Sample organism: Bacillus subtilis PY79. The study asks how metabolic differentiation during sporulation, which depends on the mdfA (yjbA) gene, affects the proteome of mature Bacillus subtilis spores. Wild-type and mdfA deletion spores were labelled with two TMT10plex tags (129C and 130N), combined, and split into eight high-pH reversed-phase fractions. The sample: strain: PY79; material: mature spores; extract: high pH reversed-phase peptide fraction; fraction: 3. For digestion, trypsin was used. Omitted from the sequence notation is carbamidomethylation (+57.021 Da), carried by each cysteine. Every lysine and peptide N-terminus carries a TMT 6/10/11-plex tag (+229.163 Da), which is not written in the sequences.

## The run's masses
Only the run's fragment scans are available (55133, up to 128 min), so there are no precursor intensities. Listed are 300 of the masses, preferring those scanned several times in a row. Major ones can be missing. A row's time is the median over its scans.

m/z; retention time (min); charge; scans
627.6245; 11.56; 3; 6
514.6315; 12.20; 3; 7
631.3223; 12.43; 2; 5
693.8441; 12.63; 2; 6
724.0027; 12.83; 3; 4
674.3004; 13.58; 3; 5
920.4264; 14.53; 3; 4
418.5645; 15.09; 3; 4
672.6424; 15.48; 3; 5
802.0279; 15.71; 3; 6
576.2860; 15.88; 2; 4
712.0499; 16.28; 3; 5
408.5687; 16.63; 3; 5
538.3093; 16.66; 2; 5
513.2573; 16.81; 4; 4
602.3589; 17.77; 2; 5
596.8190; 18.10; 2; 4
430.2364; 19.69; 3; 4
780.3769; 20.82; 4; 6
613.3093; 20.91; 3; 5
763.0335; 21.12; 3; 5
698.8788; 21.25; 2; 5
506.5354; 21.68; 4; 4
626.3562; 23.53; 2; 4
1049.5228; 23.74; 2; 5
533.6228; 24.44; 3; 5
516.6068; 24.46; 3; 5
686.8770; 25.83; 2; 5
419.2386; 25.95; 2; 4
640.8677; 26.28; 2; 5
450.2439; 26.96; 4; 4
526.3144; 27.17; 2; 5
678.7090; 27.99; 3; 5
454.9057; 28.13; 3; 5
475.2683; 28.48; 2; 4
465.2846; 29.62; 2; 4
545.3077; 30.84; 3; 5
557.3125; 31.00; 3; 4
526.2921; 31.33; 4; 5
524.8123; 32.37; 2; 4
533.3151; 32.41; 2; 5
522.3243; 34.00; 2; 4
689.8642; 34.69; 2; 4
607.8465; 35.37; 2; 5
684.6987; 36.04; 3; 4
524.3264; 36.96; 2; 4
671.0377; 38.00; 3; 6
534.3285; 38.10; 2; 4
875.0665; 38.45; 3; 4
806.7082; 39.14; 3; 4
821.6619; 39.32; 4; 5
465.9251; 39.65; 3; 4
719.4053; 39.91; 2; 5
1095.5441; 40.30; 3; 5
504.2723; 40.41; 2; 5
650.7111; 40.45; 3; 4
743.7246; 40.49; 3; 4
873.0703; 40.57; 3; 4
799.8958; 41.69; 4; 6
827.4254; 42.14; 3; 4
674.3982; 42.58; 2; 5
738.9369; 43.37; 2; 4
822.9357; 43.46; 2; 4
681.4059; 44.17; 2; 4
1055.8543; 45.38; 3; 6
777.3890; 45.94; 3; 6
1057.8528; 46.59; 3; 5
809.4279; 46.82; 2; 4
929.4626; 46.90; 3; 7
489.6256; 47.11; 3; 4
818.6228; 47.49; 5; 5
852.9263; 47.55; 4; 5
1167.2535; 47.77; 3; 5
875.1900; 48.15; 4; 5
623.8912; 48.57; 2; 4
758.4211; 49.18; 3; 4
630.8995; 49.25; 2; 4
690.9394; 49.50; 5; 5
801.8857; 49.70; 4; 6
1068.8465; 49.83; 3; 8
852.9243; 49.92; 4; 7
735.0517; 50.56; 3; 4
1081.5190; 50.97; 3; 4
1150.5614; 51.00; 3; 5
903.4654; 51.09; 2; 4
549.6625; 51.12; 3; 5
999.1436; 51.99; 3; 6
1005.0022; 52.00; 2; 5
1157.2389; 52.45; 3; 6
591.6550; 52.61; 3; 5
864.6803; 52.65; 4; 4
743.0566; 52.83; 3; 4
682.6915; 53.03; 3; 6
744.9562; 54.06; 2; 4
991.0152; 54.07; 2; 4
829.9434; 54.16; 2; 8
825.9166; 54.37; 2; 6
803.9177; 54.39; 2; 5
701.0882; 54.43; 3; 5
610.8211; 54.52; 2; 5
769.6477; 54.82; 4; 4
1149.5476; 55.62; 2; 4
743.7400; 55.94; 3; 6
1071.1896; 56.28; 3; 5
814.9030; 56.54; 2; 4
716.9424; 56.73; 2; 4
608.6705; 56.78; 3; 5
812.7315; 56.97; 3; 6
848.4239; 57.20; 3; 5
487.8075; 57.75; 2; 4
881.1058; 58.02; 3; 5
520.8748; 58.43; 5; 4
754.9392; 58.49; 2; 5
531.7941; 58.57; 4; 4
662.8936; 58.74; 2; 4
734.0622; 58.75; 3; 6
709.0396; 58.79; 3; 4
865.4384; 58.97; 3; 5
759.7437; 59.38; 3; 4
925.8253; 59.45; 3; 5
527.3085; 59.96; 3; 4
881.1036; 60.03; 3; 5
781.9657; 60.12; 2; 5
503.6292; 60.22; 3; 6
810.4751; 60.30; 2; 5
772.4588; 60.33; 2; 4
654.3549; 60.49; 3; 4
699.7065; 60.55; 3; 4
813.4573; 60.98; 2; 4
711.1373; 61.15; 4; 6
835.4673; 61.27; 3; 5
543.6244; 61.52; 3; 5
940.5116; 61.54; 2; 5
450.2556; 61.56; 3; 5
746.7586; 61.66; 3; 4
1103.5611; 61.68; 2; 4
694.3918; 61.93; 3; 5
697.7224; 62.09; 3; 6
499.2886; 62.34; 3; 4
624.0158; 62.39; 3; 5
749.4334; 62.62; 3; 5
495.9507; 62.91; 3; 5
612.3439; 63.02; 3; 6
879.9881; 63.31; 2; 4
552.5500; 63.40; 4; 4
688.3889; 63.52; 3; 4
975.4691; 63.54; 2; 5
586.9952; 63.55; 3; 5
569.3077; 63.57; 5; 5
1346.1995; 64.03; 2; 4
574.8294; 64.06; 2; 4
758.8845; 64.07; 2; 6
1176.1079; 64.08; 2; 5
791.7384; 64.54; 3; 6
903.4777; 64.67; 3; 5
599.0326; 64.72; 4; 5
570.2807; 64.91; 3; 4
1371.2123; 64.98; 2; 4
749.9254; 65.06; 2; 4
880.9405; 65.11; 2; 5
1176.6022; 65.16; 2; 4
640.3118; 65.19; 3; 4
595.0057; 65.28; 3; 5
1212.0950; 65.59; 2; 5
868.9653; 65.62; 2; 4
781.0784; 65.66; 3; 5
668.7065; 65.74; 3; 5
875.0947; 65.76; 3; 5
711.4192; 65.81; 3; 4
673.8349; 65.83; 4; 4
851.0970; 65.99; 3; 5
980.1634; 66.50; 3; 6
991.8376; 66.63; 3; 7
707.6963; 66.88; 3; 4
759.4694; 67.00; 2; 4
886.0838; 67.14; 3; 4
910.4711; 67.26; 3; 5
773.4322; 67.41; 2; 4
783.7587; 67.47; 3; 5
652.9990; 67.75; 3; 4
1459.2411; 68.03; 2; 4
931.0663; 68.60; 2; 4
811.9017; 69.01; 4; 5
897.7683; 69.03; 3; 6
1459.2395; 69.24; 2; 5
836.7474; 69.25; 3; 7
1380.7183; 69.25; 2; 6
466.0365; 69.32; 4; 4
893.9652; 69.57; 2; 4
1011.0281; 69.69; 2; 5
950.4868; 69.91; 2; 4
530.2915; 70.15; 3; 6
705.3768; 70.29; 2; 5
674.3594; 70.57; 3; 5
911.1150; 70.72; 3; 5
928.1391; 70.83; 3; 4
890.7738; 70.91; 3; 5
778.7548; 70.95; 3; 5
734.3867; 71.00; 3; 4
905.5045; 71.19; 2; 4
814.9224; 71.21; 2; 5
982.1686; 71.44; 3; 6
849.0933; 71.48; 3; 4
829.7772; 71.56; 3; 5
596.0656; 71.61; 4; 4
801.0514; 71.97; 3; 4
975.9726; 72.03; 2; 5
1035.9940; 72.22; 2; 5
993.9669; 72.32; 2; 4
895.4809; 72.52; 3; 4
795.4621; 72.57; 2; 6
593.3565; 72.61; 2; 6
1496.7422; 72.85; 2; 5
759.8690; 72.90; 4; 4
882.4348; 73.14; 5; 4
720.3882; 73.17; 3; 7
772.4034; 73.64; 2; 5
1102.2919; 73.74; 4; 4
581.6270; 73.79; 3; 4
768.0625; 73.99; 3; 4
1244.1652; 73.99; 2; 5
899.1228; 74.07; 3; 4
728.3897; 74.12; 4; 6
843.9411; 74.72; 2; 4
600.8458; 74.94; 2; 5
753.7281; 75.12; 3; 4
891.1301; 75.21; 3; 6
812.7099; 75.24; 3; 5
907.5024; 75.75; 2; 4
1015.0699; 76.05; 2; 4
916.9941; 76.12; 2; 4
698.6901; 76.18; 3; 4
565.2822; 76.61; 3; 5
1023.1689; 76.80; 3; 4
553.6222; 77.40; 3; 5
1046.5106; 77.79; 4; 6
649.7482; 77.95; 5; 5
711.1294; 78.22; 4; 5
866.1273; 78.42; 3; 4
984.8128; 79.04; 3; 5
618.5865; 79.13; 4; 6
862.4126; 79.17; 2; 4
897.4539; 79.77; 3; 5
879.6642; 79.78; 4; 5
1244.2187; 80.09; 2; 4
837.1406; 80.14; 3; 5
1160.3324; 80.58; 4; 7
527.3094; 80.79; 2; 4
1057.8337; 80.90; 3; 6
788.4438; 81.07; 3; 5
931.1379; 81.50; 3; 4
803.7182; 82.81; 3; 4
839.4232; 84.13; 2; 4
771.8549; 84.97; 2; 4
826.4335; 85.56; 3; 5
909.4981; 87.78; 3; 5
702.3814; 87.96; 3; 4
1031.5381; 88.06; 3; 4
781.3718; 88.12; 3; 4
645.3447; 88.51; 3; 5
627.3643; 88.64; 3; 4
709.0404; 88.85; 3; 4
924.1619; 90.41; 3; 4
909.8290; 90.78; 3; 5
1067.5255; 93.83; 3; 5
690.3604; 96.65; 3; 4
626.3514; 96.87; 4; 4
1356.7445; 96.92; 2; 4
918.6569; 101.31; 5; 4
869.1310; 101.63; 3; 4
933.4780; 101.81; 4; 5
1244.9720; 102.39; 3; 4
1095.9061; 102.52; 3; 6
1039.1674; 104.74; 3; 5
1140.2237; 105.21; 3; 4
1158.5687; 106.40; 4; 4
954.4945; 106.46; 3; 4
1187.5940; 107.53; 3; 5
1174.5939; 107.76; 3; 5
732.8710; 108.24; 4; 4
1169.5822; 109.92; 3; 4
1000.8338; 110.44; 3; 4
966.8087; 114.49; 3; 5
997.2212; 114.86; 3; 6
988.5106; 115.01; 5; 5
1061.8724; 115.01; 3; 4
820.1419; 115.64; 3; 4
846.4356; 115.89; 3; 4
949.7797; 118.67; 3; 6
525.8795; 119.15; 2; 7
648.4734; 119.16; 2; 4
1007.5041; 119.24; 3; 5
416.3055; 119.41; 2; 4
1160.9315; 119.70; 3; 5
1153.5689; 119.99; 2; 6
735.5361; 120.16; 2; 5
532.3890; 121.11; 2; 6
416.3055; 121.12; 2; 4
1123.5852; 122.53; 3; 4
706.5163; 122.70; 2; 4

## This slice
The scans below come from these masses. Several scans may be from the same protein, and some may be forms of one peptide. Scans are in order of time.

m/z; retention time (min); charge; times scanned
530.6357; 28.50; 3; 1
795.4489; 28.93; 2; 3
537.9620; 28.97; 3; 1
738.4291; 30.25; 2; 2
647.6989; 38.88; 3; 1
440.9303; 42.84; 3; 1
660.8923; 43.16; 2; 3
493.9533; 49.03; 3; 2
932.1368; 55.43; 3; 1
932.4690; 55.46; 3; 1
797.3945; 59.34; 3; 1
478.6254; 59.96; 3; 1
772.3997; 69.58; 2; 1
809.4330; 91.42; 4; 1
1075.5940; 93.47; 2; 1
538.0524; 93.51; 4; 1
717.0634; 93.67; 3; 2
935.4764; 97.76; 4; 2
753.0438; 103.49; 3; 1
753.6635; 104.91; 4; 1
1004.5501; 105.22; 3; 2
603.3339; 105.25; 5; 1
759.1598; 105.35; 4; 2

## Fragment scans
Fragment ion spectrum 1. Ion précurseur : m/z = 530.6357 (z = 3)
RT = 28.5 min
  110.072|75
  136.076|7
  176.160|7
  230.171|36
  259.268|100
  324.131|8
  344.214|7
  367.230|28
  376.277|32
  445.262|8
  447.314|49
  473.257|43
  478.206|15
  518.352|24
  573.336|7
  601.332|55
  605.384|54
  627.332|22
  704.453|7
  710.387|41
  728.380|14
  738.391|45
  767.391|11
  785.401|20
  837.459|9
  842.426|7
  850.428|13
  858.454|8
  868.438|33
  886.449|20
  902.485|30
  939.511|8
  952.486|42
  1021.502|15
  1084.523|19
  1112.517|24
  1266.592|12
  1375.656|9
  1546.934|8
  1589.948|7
Rank 1: NEPGTGTVSAAK
Confidence in the match: 99%
Also possible: none
Ion assignments: y1+ (376.277), y2+ (447.314), y3+ (518.352), y4+ (605.384), y5+ (704.453), b1+ (344.214), b2+ (473.257), b4+ (627.332), b5+ (728.380), b6+ (785.401), b7+ (886.449), b6-H2O+ (767.391), b7-H2O+ (868.438), a2+ (445.262), a7+ (858.454), intact tag (230.171)

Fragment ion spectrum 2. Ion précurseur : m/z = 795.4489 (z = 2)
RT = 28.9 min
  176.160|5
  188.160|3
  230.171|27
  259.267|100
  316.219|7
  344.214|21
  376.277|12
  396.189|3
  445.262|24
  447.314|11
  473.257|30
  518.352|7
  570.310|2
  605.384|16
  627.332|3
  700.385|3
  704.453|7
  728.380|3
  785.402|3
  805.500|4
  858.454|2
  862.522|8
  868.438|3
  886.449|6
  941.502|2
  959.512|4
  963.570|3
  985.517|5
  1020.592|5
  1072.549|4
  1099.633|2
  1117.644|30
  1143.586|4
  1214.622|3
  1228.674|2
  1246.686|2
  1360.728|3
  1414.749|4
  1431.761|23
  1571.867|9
The same neutral mass as scan 1, at another charge and at about the same time. Shared peaks include that scan's b5+, b6+, b7+, y1+, y2+, y3+, y4+ and y5+.
Rank 1: NEPGTGTVSAAK
Confidence in the match: 99%
Also possible: none
Ion assignments: y1+ (376.277), y2+ (447.314), y3+ (518.352), y4+ (605.384), y5+ (704.453), y6+ (805.500), y7+ (862.522), y8+ (963.570), y9+ (1020.592), y10+ (1117.644), y11+ (1246.686), b1+ (344.214), b2+ (473.257), b3+ (570.310), b4+ (627.332), b5+ (728.380), b6+ (785.402), b7+ (886.449), b8+ (985.517), b9+ (1072.549), b10+ (1143.586), b11+ (1214.622), y10-H2O+ (1099.633), y11-H2O+ (1228.674), b7-H2O+ (868.438), a1+ (316.219), a2+ (445.262), a5+ (700.385), a7+ (858.454), intact tag (230.171)

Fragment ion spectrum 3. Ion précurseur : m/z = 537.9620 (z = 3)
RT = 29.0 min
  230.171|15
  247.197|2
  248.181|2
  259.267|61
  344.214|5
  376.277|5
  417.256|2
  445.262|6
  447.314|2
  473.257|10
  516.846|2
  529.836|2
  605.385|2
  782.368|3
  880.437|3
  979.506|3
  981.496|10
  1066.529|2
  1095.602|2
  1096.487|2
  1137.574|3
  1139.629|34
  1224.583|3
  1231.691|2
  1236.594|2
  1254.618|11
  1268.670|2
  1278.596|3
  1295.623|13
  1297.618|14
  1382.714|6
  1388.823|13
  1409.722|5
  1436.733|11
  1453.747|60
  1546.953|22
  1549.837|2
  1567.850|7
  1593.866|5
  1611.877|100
Rank 1: no peptide assigned

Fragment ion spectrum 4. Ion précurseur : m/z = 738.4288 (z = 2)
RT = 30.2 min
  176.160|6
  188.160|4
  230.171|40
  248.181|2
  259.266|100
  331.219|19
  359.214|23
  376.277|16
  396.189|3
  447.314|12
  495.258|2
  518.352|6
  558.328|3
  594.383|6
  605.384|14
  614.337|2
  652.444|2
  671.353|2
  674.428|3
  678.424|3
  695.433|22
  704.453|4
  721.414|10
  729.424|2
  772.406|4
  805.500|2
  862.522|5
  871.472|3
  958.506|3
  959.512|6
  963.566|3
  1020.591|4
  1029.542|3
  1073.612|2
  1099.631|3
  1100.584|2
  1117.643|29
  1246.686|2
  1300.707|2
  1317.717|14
Against scan 2, the neutral mass is about 114.04 Da lighter. Shared peaks include that scan's y3+, y4+, y5+, y6+, y7+, y8+, y9+ and y10+. Moved by the same mass: scan 2's b2+ to 359.214 (b1+ here), b5+ to 614.337 (b4+ here), b6+ to 671.353 (b5+ here), b7+ to 772.406 (b6+ here), b8+ to 871.472 (b7+ here).
Rank 1: EPGTGTVSAAK
Confidence in the match: 99%
Also possible: none
Ion assignments: y1+ (376.277), y2+ (447.314), y3+ (518.352), y4+ (605.384), y5+ (704.453), y6+ (805.500), y7+ (862.522), y8+ (963.566), y9+ (1020.591), y10+ (1117.643), b1+ (359.214), b4+ (614.337), b5+ (671.353), b6+ (772.406), b7+ (871.472), b8+ (958.506), b9+ (1029.542), b10+ (1100.584), y10-H2O+ (1099.631), a1+ (331.219), parent-H2O++ (729.424), intact tag (230.171)

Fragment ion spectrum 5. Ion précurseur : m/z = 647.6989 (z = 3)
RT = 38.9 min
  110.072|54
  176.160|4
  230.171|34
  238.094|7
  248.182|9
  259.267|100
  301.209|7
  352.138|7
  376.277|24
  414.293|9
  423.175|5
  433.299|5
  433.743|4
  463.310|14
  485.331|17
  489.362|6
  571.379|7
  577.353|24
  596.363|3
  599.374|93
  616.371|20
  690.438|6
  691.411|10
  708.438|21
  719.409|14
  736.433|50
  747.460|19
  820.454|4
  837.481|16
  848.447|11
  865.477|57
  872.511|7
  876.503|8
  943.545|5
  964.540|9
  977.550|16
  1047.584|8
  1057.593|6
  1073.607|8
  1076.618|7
Rank 1: AIANHEVTEGINSK
Confidence in the match: 99%
Also possible: none
Ion assignments: y1+ (376.277), y2+ (463.310), y3+ (577.353), y4+ (690.438), y5+ (747.460), y6+ (876.503), y7+ (977.550), y8+ (1076.618), b1+ (301.209), b2+ (414.293), b3+ (485.331), b4+ (599.374), b5+ (736.433), b6+ (865.477), b7+ (964.540), b5-NH3+ (719.409), b6-NH3+ (848.447), b8-H2O+ (1047.584), a4+ (571.379), a5+ (708.438), a6+ (837.481), immonium H (110.072), intact tag (230.171)

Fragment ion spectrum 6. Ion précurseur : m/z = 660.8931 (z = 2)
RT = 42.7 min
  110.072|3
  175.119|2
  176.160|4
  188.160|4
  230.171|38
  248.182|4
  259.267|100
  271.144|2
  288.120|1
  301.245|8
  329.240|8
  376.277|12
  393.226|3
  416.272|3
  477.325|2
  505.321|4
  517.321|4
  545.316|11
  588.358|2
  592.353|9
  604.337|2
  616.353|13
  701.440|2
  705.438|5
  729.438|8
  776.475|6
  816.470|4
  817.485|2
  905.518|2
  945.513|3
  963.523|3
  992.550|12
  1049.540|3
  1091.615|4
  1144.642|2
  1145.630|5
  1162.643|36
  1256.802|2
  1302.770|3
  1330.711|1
Rank 1: VSEALSEK
Confidence in the match: 99%
Also possible: none
Ion assignments: y1+ (376.277), y2+ (505.321), y3+ (592.353), y4+ (705.438), y5+ (776.475), y6+ (905.518), y7+ (992.550), b1+ (329.240), b2+ (416.272), b3+ (545.316), b4+ (616.353), b5+ (729.438), b6+ (816.470), b7+ (945.513), a1+ (301.245), a3+ (517.321), a4+ (588.358), a5+ (701.440), SEA internal (288.120), intact tag (230.171)

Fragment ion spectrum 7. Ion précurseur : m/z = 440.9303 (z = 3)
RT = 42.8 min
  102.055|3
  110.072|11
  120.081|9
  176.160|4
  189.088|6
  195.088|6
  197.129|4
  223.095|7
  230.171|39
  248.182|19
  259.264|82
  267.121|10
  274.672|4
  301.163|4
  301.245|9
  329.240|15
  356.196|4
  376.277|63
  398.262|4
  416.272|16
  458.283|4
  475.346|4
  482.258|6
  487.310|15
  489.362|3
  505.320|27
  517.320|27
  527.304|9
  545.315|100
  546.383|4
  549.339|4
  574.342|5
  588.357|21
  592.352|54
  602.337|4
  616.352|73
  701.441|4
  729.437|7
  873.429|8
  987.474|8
Same neutral mass as scan 6, at another charge and at about the same time. The peaks in common include that scan's b1+, b2+, b3+, b4+, b5+, y1+, y2+ and y3+.
Rank 1: VSEALSEK
Confidence in the match: 99%
Also possible: none
Ion assignments: y1+ (376.277), y2+ (505.320), y3+ (592.352), b1+ (329.240), b2+ (416.272), b3+ (545.315), b4+ (616.352), b5+ (729.437), y2-H2O+ (487.310), y3-H2O+ (574.342), b2-H2O+ (398.262), b3-H2O+ (527.304), a1+ (301.245), a3+ (517.320), a4+ (588.357), a5+ (701.441), immonium E (102.055), intact tag (230.171)

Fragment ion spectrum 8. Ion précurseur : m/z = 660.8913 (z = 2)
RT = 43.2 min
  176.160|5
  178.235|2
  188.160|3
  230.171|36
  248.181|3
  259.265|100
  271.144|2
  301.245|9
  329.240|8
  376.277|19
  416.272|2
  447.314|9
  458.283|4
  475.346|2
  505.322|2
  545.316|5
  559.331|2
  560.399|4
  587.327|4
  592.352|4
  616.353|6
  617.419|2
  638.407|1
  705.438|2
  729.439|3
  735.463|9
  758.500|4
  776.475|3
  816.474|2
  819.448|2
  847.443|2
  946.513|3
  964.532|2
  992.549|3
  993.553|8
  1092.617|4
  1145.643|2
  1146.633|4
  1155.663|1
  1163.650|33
Same neutral mass as scan 7, at another charge and at about the same time. The peaks in common include that scan's b1+, b2+, b3+, b4+, b5+, y1+, y2+ and y3+.
Rank 1: VSEALSEK
Confidence in the match: 99%
Also possible: none
Ion assignments: y1+ (376.277), y2+ (505.322), y3+ (592.352), y4+ (705.438), y5+ (776.475), y7+ (992.549), b1+ (329.240), b2+ (416.272), b3+ (545.316), b4+ (616.353), b5+ (729.439), b6+ (816.474), a1+ (301.245), intact tag (230.171)

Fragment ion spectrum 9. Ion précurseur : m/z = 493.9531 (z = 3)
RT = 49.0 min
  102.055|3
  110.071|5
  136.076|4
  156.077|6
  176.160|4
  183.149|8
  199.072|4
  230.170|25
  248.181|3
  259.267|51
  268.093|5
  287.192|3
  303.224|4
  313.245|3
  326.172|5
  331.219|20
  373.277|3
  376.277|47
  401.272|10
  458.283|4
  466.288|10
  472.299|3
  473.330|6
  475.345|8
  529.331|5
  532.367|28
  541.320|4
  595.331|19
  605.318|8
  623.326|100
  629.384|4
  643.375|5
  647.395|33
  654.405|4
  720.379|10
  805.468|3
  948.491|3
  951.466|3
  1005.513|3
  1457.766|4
Rank 1: TYEPIDGVK
Confidence in the match: 99%
Also possible: none
Ion assignments: y1+ (376.277), y2+ (475.345), y3+ (532.367), y4+ (647.395), b1+ (331.219), b3+ (623.326), b4+ (720.379), b6+ (948.491), b7+ (1005.513), y4-H2O+ (629.384), b3-H2O+ (605.318), a1+ (303.224), a2+ (466.288), a3+ (595.331), PID internal (326.172), immonium E (102.055), immonium Y (136.076), intact tag (230.170)

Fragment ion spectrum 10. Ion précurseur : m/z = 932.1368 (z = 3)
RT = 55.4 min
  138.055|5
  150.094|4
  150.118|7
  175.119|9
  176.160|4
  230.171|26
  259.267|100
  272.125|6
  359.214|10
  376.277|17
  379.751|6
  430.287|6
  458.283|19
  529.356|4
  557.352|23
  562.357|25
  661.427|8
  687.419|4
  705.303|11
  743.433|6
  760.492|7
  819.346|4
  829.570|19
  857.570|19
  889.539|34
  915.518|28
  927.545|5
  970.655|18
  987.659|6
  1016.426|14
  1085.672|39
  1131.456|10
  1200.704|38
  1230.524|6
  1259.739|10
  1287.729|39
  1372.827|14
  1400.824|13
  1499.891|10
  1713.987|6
Rank 1: NKGVLN[Deamidated]DSIVVDM[Oxidation]NNPTCGDR with an M+1 precursor
Confidence in the match: 85%
Also possible: none
Ion assignments: y1+ (175.119), y6+ (705.303), y7+ (819.346), b3++ (379.751), b4+ (857.570), b5+ (970.655), b6+ (1085.672), b7+ (1200.704), b8+ (1287.729), b9+ (1400.824), b10+ (1499.891), b12+ (1713.987), y9-CH4SO+ (1016.426), y10-CH4SO+ (1131.456), y11-CH4SO+ (1230.524), a4+ (829.570), a8+ (1259.739), a9+ (1372.827), intact tag (230.171)

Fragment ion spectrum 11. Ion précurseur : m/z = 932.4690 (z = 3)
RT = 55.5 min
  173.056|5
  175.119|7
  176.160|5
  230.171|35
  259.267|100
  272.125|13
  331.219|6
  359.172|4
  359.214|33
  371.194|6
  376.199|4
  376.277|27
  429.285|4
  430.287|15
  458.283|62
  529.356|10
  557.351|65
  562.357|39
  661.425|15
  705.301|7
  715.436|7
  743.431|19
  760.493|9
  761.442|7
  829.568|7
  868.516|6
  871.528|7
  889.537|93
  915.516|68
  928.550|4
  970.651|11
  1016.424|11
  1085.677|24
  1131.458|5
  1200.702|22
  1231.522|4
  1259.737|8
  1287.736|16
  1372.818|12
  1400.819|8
Rank 1: NKGVLN[Deamidated]DSIVVDM[Oxidation]NNPTCGDR with an M+2 precursor
Confidence in the match: 55%
Also possible: none
Ion assignments: y1+ (175.119), y6+ (705.301), b4++ (429.285), b5+ (970.651), b6+ (1085.677), b7+ (1200.702), b8+ (1287.736), b9+ (1400.819), y9-CH4SO+ (1016.424), y10-CH4SO+ (1131.458), a8+ (1259.737), a9+ (1372.818), intact tag (230.171)

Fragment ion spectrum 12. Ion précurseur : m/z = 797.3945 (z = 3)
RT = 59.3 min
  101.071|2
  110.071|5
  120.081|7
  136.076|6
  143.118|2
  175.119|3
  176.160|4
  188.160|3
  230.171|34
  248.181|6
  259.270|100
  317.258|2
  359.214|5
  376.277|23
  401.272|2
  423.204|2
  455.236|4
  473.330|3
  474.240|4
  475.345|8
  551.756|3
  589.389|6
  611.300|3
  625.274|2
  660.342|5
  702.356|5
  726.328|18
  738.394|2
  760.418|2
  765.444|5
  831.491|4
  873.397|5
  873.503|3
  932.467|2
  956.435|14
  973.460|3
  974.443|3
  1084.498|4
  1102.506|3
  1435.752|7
Rank 1: HEDDFTQM[Oxidation]FYNQNVK
Confidence in the match: 90%
Also possible: none
Ion assignments: y1+ (376.277), y2+ (475.345), y3+ (589.389), y5+ (831.491), b3+ (611.300), b4+ (726.328), b5+ (873.397), b6+ (974.443), b7+ (1102.506), b7++ (551.756), b8++ (625.274), b6-H2O+ (956.435), b7-H2O+ (1084.498), immonium Q (101.071), immonium H (110.071), immonium F (120.081), immonium Y (136.076), intact tag (230.171)

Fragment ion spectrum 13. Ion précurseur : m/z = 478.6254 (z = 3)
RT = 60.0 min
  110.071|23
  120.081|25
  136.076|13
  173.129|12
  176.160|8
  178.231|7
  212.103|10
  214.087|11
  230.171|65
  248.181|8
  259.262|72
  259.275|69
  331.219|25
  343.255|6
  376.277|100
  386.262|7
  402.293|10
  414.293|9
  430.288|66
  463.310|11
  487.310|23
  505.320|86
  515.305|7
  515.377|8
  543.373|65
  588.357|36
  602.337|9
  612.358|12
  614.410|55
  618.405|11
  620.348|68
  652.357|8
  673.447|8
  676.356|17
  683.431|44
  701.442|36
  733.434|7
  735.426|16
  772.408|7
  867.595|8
Rank 1: TVIASLDEK
Confidence in the match: 99%
Also possible: none
Ion assignments: y1+ (376.277), y2+ (505.320), y3+ (620.348), y4+ (733.434), b1+ (331.219), b2+ (430.288), b3+ (543.373), b4+ (614.410), b5+ (701.442), y2-H2O+ (487.310), y3-H2O+ (602.337), b5-H2O+ (683.431), a2+ (402.293), a3+ (515.377), a5+ (673.447), intact tag (230.171)

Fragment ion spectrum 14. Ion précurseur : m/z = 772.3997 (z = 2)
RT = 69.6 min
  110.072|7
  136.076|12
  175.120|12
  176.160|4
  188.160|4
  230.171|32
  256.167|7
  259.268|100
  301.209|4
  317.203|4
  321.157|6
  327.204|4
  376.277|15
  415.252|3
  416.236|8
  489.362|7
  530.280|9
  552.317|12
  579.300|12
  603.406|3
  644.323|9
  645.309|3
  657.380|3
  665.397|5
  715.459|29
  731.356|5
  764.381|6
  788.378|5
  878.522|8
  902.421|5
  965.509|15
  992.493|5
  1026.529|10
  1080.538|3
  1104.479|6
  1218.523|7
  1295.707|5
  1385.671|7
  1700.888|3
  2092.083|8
Rank 1: SFN[Deamidated]ANLDTLYR
Confidence in the match: 99%
Also possible: none
Ion assignments: y1+ (175.120), y4+ (552.317), y8+ (965.509), y9+ (1080.538), b1+ (317.203), b3+ (579.300), b5+ (764.381), b7+ (992.493), y2-NH3+ (321.157), immonium Y (136.076), intact tag (230.171)

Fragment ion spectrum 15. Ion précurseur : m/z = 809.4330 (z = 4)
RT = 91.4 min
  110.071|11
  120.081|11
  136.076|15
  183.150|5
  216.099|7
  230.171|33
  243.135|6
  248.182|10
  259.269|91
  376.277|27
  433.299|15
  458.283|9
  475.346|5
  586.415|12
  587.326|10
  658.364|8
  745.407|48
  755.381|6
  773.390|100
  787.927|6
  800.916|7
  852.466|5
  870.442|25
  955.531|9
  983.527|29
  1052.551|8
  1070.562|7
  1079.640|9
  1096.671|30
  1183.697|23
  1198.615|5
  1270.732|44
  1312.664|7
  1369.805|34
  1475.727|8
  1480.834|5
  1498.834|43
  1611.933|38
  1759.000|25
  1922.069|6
Rank 1: LDEADPISQNYFLEVSSPGAERPLK with an M+1 precursor
Confidence in the match: 99%
Also possible: none
Ion assignments: y1+ (376.277), y3+ (586.415), y8+ (1096.671), y9+ (1183.697), y10+ (1270.732), y11+ (1369.805), y13+ (1611.933), y14+ (1759.000), y15+ (1922.069), b2+ (458.283), b3+ (587.326), b4+ (658.364), b5+ (773.390), b6+ (870.442), b7+ (983.527), b8+ (1070.562), b9+ (1198.615), b10+ (1312.664), b11+ (1475.727), y8-NH3+ (1079.640), y12-H2O+ (1480.834), b5-H2O+ (755.381), b8-H2O+ (1052.551), a7+ (955.531), SQ internal (216.099), LE internal (243.135), immonium F (120.081), immonium Y (136.076), intact tag (230.171)

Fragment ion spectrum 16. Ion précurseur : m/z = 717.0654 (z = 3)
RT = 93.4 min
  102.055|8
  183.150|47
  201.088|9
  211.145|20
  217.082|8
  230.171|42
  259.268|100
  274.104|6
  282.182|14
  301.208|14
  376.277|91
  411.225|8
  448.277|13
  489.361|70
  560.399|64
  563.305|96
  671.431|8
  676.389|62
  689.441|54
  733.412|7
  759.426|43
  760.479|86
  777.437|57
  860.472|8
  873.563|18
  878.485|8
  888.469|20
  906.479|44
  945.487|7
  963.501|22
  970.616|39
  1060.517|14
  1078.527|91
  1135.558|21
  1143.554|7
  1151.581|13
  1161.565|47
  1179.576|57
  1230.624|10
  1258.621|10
Rank 1: AFDLTEGDTPIAEALK
Confidence in the match: 99%
Also possible: none
Ion assignments: y1+ (376.277), y2+ (489.361), y3+ (560.399), y4+ (689.441), y5+ (760.479), y6+ (873.563), y7+ (970.616), b1+ (301.208), b2+ (448.277), b3+ (563.305), b4+ (676.389), b5+ (777.437), b6+ (906.479), b7+ (963.501), b8+ (1078.527), b9+ (1179.576), y4-H2O+ (671.431), b5-H2O+ (759.426), b6-H2O+ (888.469), b7-H2O+ (945.487), b8-H2O+ (1060.517), b9-H2O+ (1161.565), b10-H2O+ (1258.621), a6+ (878.485), a9+ (1151.581), PI-CO internal (183.150), AE internal (201.088), PI internal (211.145), DT internal (217.082), GDT internal (274.104), PIA internal (282.182), PIAE internal (411.225), immonium E (102.055), intact tag (230.171)

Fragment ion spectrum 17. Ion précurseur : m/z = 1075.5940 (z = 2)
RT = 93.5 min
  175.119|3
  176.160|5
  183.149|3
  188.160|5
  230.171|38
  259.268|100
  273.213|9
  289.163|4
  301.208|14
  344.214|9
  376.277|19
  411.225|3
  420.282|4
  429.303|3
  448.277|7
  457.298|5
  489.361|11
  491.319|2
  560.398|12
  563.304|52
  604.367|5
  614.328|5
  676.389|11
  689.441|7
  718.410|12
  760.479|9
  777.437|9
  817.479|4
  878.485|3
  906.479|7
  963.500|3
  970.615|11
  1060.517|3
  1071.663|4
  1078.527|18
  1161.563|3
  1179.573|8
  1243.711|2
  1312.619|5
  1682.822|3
Rank 1: AFDLTEGDTPIAEALK with an M+1 precursor
Confidence in the match: 99%
Also possible: none
Ion assignments: y1+ (376.277), y2+ (489.361), y3+ (560.398), y4+ (689.441), y5+ (760.479), y7+ (970.615), y8+ (1071.663), y10+ (1243.711), b1+ (301.208), b2+ (448.277), b3+ (563.304), b4+ (676.389), b5+ (777.437), b6+ (906.479), b7+ (963.500), b8+ (1078.527), b9+ (1179.573), b8-H2O+ (1060.517), b9-H2O+ (1161.563), a1+ (273.213), a2+ (420.282), a6+ (878.485), PIAE internal (411.225), intact tag (230.171)

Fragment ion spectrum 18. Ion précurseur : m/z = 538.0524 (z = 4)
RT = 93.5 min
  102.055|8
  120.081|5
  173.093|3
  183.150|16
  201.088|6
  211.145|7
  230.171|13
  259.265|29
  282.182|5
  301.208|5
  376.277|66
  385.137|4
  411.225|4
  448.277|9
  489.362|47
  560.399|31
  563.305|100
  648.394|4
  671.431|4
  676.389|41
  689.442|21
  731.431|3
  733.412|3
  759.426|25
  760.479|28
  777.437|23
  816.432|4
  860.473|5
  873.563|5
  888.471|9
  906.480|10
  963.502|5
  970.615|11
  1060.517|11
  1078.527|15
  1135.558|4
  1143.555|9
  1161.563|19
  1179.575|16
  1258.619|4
Same neutral mass as scan 16, at another charge and at about the same time. Shared peaks include that scan's b9+, y1+, y2+, y3+, y4+, y5+, y6+ and y7+.
Rank 1: AFDLTEGDTPIAEALK
Confidence in the match: 99%
Also possible: none
Ion assignments: y1+ (376.277), y2+ (489.362), y3+ (560.399), y4+ (689.442), y5+ (760.479), y6+ (873.563), y7+ (970.615), b1+ (301.208), b2+ (448.277), b3+ (563.305), b4+ (676.389), b5+ (777.437), b6+ (906.480), b7+ (963.502), b8+ (1078.527), b9+ (1179.575), y4-H2O+ (671.431), b5-H2O+ (759.426), b6-H2O+ (888.471), b8-H2O+ (1060.517), b9-H2O+ (1161.563), b10-H2O+ (1258.619), a4+ (648.394), AE-CO internal (173.093), PI-CO internal (183.150), AE internal (201.088), PI internal (211.145), PIA internal (282.182), PIAE internal (411.225), immonium E (102.055), immonium F (120.081), intact tag (230.171)

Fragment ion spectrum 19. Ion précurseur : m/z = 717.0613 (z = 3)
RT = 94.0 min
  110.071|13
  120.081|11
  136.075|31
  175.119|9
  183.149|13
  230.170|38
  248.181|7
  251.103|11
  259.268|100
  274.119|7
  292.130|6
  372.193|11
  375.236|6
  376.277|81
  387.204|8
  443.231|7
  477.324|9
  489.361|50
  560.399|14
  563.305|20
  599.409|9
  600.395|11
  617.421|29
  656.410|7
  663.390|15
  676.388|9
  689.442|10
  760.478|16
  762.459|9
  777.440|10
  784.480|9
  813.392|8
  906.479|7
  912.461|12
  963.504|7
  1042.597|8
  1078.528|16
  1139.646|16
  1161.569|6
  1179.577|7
The same precursor as scan 16. The peaks in common include scan 16's b7+, b8+, b9+, y1+, y2+, y3+, y4+ and y5+.
Rank 1: AFDLTEGDTPIAEALK
Confidence in the match: 99%
Also possible: none
Ion assignments: y1+ (376.277), y2+ (489.361), y3+ (560.399), y4+ (689.442), y5+ (760.478), b3+ (563.305), b4+ (676.388), b5+ (777.440), b6+ (906.479), b7+ (963.504), b8+ (1078.528), b9+ (1179.577), b9-H2O+ (1161.569), immonium F (120.081), intact tag (230.170)

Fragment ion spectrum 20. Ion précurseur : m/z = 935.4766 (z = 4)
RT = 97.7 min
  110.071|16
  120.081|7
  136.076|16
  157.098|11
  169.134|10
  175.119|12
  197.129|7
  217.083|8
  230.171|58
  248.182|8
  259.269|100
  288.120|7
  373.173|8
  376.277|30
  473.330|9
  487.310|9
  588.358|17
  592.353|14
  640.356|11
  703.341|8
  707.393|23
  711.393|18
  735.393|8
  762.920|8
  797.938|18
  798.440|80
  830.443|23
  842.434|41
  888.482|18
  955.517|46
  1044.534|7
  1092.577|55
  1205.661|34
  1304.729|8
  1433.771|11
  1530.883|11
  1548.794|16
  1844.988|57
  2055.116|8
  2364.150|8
Rank 1: VSEALSEKLDEADPISQNYFLEVSSPGAER
Confidence in the match: 55%
Also possible: none
Ion assignments: y1+ (175.119), y7+ (703.341), y10+ (1044.534), b10+ (1530.883), immonium F (120.081), immonium Y (136.076), intact tag (230.171)

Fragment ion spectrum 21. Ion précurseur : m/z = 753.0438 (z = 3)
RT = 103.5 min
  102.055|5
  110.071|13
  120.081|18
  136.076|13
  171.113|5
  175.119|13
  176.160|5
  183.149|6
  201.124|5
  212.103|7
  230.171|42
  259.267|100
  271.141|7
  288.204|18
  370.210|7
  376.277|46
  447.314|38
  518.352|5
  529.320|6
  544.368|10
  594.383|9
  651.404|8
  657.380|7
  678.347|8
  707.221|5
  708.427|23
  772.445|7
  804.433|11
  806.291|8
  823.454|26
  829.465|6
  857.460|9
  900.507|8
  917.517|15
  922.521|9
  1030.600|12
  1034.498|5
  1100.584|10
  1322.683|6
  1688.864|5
Rank 1: ASLEAAGAEAVLANLEGSPEE
Confidence in the match: 35%
Also possible: none
Ion assignments: b6+ (772.445), b7+ (829.465), b8+ (900.507), b10+ (1100.584), immonium E (102.055), intact tag (230.171)

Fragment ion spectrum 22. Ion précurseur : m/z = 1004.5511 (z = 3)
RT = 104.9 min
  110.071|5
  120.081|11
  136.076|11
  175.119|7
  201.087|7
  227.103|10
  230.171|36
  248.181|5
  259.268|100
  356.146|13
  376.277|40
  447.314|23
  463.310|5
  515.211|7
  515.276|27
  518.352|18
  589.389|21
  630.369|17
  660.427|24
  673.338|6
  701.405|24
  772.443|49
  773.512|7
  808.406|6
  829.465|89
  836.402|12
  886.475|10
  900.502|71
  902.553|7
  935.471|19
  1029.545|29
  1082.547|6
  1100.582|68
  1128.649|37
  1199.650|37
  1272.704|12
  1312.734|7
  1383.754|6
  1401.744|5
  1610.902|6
Rank 1: ASLEAAGAEAVLANLEGSPEEIAAAAK
Confidence in the match: 99%
Also possible: none
Ion assignments: y1+ (376.277), y2+ (447.314), y3+ (518.352), y4+ (589.389), y5+ (660.427), y6+ (773.512), y7+ (902.553), y9+ (1128.649), y11+ (1272.704), y12+ (1401.744), b4+ (630.369), b5+ (701.405), b6+ (772.443), b7+ (829.465), b8+ (900.502), b9+ (1029.545), b10+ (1100.582), b11+ (1199.650), b12+ (1312.734), b15+ (1610.902), EA internal (201.087), PE internal (227.103), PEE internal (356.146), intact tag (230.171)

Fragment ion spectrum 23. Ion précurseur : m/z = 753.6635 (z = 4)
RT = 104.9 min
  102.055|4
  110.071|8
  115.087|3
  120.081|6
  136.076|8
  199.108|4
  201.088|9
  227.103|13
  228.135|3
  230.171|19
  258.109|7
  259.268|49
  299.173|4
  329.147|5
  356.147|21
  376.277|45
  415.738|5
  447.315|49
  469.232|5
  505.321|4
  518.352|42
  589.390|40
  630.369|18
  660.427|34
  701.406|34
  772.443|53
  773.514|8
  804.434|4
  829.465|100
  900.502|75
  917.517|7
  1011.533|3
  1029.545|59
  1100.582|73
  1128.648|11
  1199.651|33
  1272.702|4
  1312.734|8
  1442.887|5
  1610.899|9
The same neutral mass as scan 22, in a different charge state and at about the same time. The peaks in common include scan 22's y1+, y2+, y3+, y4+, y5+, y6+, y9+ and y11+.
Rank 1: ASLEAAGAEAVLANLEGSPEEIAAAAK
Confidence in the match: 99%
Also possible: none
Ion assignments: y1+ (376.277), y2+ (447.315), y3+ (518.352), y4+ (589.390), y5+ (660.427), y6+ (773.514), y9+ (1128.648), y11+ (1272.702), b4+ (630.369), b5+ (701.406), b6+ (772.443), b7+ (829.465), b8+ (900.502), b9+ (1029.545), b10+ (1100.582), b11+ (1199.651), b12+ (1312.734), b15+ (1610.899), b9-H2O+ (1011.533), PE-CO internal (199.108), EA internal (201.088), PE internal (227.103), NL internal (228.135), GAE internal (258.109), LAN internal (299.173), EAAG internal (329.147), PEE internal (356.147), PEEI internal (469.232), immonium E (102.055), intact tag (230.171)

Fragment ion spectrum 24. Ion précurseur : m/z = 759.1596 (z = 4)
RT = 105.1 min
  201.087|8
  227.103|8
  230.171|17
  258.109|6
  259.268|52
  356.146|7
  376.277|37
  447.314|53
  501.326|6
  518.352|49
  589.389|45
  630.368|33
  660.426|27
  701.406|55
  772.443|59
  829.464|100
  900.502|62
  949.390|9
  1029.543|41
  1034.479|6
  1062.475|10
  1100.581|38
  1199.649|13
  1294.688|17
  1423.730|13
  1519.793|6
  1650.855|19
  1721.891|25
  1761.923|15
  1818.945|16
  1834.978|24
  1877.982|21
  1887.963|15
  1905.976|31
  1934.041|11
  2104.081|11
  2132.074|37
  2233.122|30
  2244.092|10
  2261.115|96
Against scan 22, the neutral mass is about 21.98 Da heavier. Shared peaks include scan 22's b9+, b10+, b11+, y1+, y2+, y3+, y4+ and y5+. Moved by the same mass: that scan's y12+ to 1423.730.
Rank 1: ASLEAAGAEAVLANLEGSPEEIAAAAK and a sodium ion in place of a proton (+21.982 Da), position not fixed by the fragments
Confidence in the match: 90%
Also possible: none
Ion assignments: y1+ (376.277), y2+ (447.314), y3+ (518.352), y4+ (589.389), y5+ (660.426), y12+ (1423.730), y14+ (1650.855), y15+ (1721.891), y16+ (1834.978), y17+ (1934.041), b3+ (501.326), b4+ (630.368), b5+ (701.406), b6+ (772.443), b7+ (829.464), b8+ (900.502), b9+ (1029.543), b10+ (1100.581), b11+ (1199.649), b16+ (1761.923), b17+ (1818.945), b18+ (1905.976), b20+ (2132.074), b21+ (2261.115), y13-NH3+ (1519.793), b18-H2O+ (1887.963), b21-NH3+ (2244.092), a18+ (1877.982), a20+ (2104.081), a21+ (2233.122), EA internal (201.087), PE internal (227.103), GAE internal (258.109), PEE internal (356.146), intact tag (230.171)

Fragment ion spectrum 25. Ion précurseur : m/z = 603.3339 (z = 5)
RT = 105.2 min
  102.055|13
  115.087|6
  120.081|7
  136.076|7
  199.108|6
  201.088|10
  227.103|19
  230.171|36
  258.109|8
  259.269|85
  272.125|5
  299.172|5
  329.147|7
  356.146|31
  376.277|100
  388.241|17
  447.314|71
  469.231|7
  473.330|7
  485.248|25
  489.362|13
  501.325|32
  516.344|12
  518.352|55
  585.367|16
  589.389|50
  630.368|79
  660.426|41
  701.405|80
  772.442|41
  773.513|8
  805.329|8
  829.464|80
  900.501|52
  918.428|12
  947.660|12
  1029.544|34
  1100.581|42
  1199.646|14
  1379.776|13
Rank 1: ASLEAAGAEAVLANLEGSPEEIAAAAK with an M+1 precursor
Confidence in the match: 95%
Also possible: none
Ion assignments: y1+ (376.277), y2+ (447.314), y3+ (518.352), y4+ (589.389), y5+ (660.426), y6+ (773.513), b2+ (388.241), b3+ (501.325), b4+ (630.368), b5+ (701.405), b6+ (772.442), b7+ (829.464), b8+ (900.501), b9+ (1029.544), b10+ (1100.581), b11+ (1199.646), a3+ (473.330), PE-CO internal (199.108), EA internal (201.088), PE internal (227.103), GAE internal (258.109), EAA internal (272.125), LAN internal (299.172), EAAG internal (329.147), PEE internal (356.146), PEEI internal (469.231), immonium E (102.055), intact tag (230.171)

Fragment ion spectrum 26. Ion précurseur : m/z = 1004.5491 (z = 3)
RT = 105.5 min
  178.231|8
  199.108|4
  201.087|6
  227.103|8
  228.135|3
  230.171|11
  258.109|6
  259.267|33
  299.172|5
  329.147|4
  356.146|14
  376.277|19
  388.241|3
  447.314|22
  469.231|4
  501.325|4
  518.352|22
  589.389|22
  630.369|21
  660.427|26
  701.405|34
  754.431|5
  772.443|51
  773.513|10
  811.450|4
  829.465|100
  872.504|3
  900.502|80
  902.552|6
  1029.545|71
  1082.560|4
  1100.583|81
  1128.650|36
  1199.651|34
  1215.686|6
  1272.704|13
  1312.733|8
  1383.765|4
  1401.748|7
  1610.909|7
Same neutral mass as scan 23, at another charge. Shared peaks include that scan's y1+, y2+, y3+, y4+, y5+, y6+, y9+ and y11+.
Rank 1: ASLEAAGAEAVLANLEGSPEEIAAAAK
Confidence in the match: 99%
Also possible: none
Ion assignments: y1+ (376.277), y2+ (447.314), y3+ (518.352), y4+ (589.389), y5+ (660.427), y6+ (773.513), y7+ (902.552), y9+ (1128.650), y10+ (1215.686), y11+ (1272.704), y12+ (1401.748), b2+ (388.241), b3+ (501.325), b4+ (630.369), b5+ (701.405), b6+ (772.443), b7+ (829.465), b8+ (900.502), b9+ (1029.545), b10+ (1100.583), b11+ (1199.651), b12+ (1312.733), b13+ (1383.765), b15+ (1610.909), b6-H2O+ (754.431), b7-H2O+ (811.450), a8+ (872.504), PE-CO internal (199.108), EA internal (201.087), PE internal (227.103), NL internal (228.135), GAE internal (258.109), LAN internal (299.172), EAAG internal (329.147), PEE internal (356.146), PEEI internal (469.231), intact tag (230.171)

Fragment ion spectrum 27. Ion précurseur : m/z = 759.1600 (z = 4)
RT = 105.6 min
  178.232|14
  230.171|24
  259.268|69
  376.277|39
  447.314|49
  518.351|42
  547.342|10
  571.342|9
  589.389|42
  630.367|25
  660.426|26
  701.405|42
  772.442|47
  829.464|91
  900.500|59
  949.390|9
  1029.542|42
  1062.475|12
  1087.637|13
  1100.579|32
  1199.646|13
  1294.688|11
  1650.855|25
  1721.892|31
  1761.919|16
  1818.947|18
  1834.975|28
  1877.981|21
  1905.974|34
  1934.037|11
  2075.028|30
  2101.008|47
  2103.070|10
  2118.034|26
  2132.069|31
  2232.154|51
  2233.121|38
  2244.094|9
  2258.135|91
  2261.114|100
Same precursor as scan 24. Recurring here: that scan's y2+, y3+, y4+, y5+, y14+, y15+, y16+ and y17+.
Rank 1: ASLEAAGAEAVLANLEGSPEEIAAAAK and a sodium ion in place of a proton (+21.982 Da), position not fixed by the fragments
Confidence in the match: 90%
Also possible: none
Ion assignments: y1+ (376.277), y2+ (447.314), y3+ (518.351), y4+ (589.389), y5+ (660.426), y14+ (1650.855), y15+ (1721.892), y16+ (1834.975), y17+ (1934.037), b4+ (630.367), b5+ (701.405), b6+ (772.442), b7+ (829.464), b8+ (900.500), b9+ (1029.542), b10+ (1100.579), b11+ (1199.646), b16+ (1761.919), b17+ (1818.947), b18+ (1905.974), b20+ (2132.069), b21+ (2261.114), b21-NH3+ (2244.094), a18+ (1877.981), a21+ (2233.121), intact tag (230.171)

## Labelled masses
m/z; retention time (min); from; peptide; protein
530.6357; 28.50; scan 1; NEPGTGTVSAAK; yhfK
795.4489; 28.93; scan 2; NEPGTGTVSAAK; yhfK
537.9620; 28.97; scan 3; unassigned; -
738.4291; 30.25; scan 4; EPGTGTVSAAK; yhfK
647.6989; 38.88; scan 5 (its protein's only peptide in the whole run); AIANHEVTEGINSK; yvdT (rests on one peptide)
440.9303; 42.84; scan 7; VSEALSEK; rimP
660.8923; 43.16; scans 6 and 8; VSEALSEK; rimP
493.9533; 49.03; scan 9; TYEPIDGVK; rimP
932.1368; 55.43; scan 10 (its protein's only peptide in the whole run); NKGVLN[Deamidated]DSIVVDM[Oxidation]NNPTCGDR with an M+1 precursor; sufU (rests on one peptide)
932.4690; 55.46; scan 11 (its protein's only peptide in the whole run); NKGVLN[Deamidated]DSIVVDM[Oxidation]NNPTCGDR with an M+2 precursor (uncertain); sufU, if the peptide is right (rests on one peptide)
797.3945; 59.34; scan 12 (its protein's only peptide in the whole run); HEDDFTQM[Oxidation]FYNQNVK; nrdF (or a close relative) (rests on one peptide)
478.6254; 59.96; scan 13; TVIASLDEK; yhfK
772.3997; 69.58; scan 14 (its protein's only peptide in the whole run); SFN[Deamidated]ANLDTLYR; sufU (rests on one peptide)
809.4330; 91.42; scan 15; LDEADPISQNYFLEVSSPGAERPLK with an M+1 precursor; rimP
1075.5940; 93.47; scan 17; AFDLTEGDTPIAEALK with an M+1 precursor; yhfK
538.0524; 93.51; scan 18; AFDLTEGDTPIAEALK; yhfK
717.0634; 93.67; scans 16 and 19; AFDLTEGDTPIAEALK; yhfK
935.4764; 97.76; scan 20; VSEALSEKLDEADPISQNYFLEVSSPGAER (uncertain); rimP, if the peptide is right
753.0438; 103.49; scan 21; ASLEAAGAEAVLANLEGSPEE (only a guess); yhfK, if the peptide is right
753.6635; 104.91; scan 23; ASLEAAGAEAVLANLEGSPEEIAAAAK; yhfK
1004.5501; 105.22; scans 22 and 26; ASLEAAGAEAVLANLEGSPEEIAAAAK; yhfK
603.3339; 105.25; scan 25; ASLEAAGAEAVLANLEGSPEEIAAAAK with an M+1 precursor; yhfK
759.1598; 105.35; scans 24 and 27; ASLEAAGAEAVLANLEGSPEEIAAAAK with a sodium ion in place of a proton (+21.982 Da) (unlocalised); yhfK

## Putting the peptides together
- Scans 1, 2, 4, 13, 16, 17, 18, 19, 22, 23, 24, 25, 26 and 27: 5 peptides of Uncharacterized sugar epimerase YhfK (yhfK, O07609). These scans cover residues 39-65, 157-168, 183-191 and 197-212 of its 214 residues. Scan 21 may belong here too.
- Scans 6, 7, 8, 9 and 15: 3 peptides of Ribosome maturation factor RimP (rimP, P32726). These scans cover residues 56-88 and 105-113 of its 156 residues. Scan 20 may belong here too.
- Scans 10 and 14: 2 peptides of Zinc-dependent sulfurtransferase SufU (sufU, O32163). These scans cover residues 2-12 and 24-44 of its 147 residues. Scan 11 may belong here too.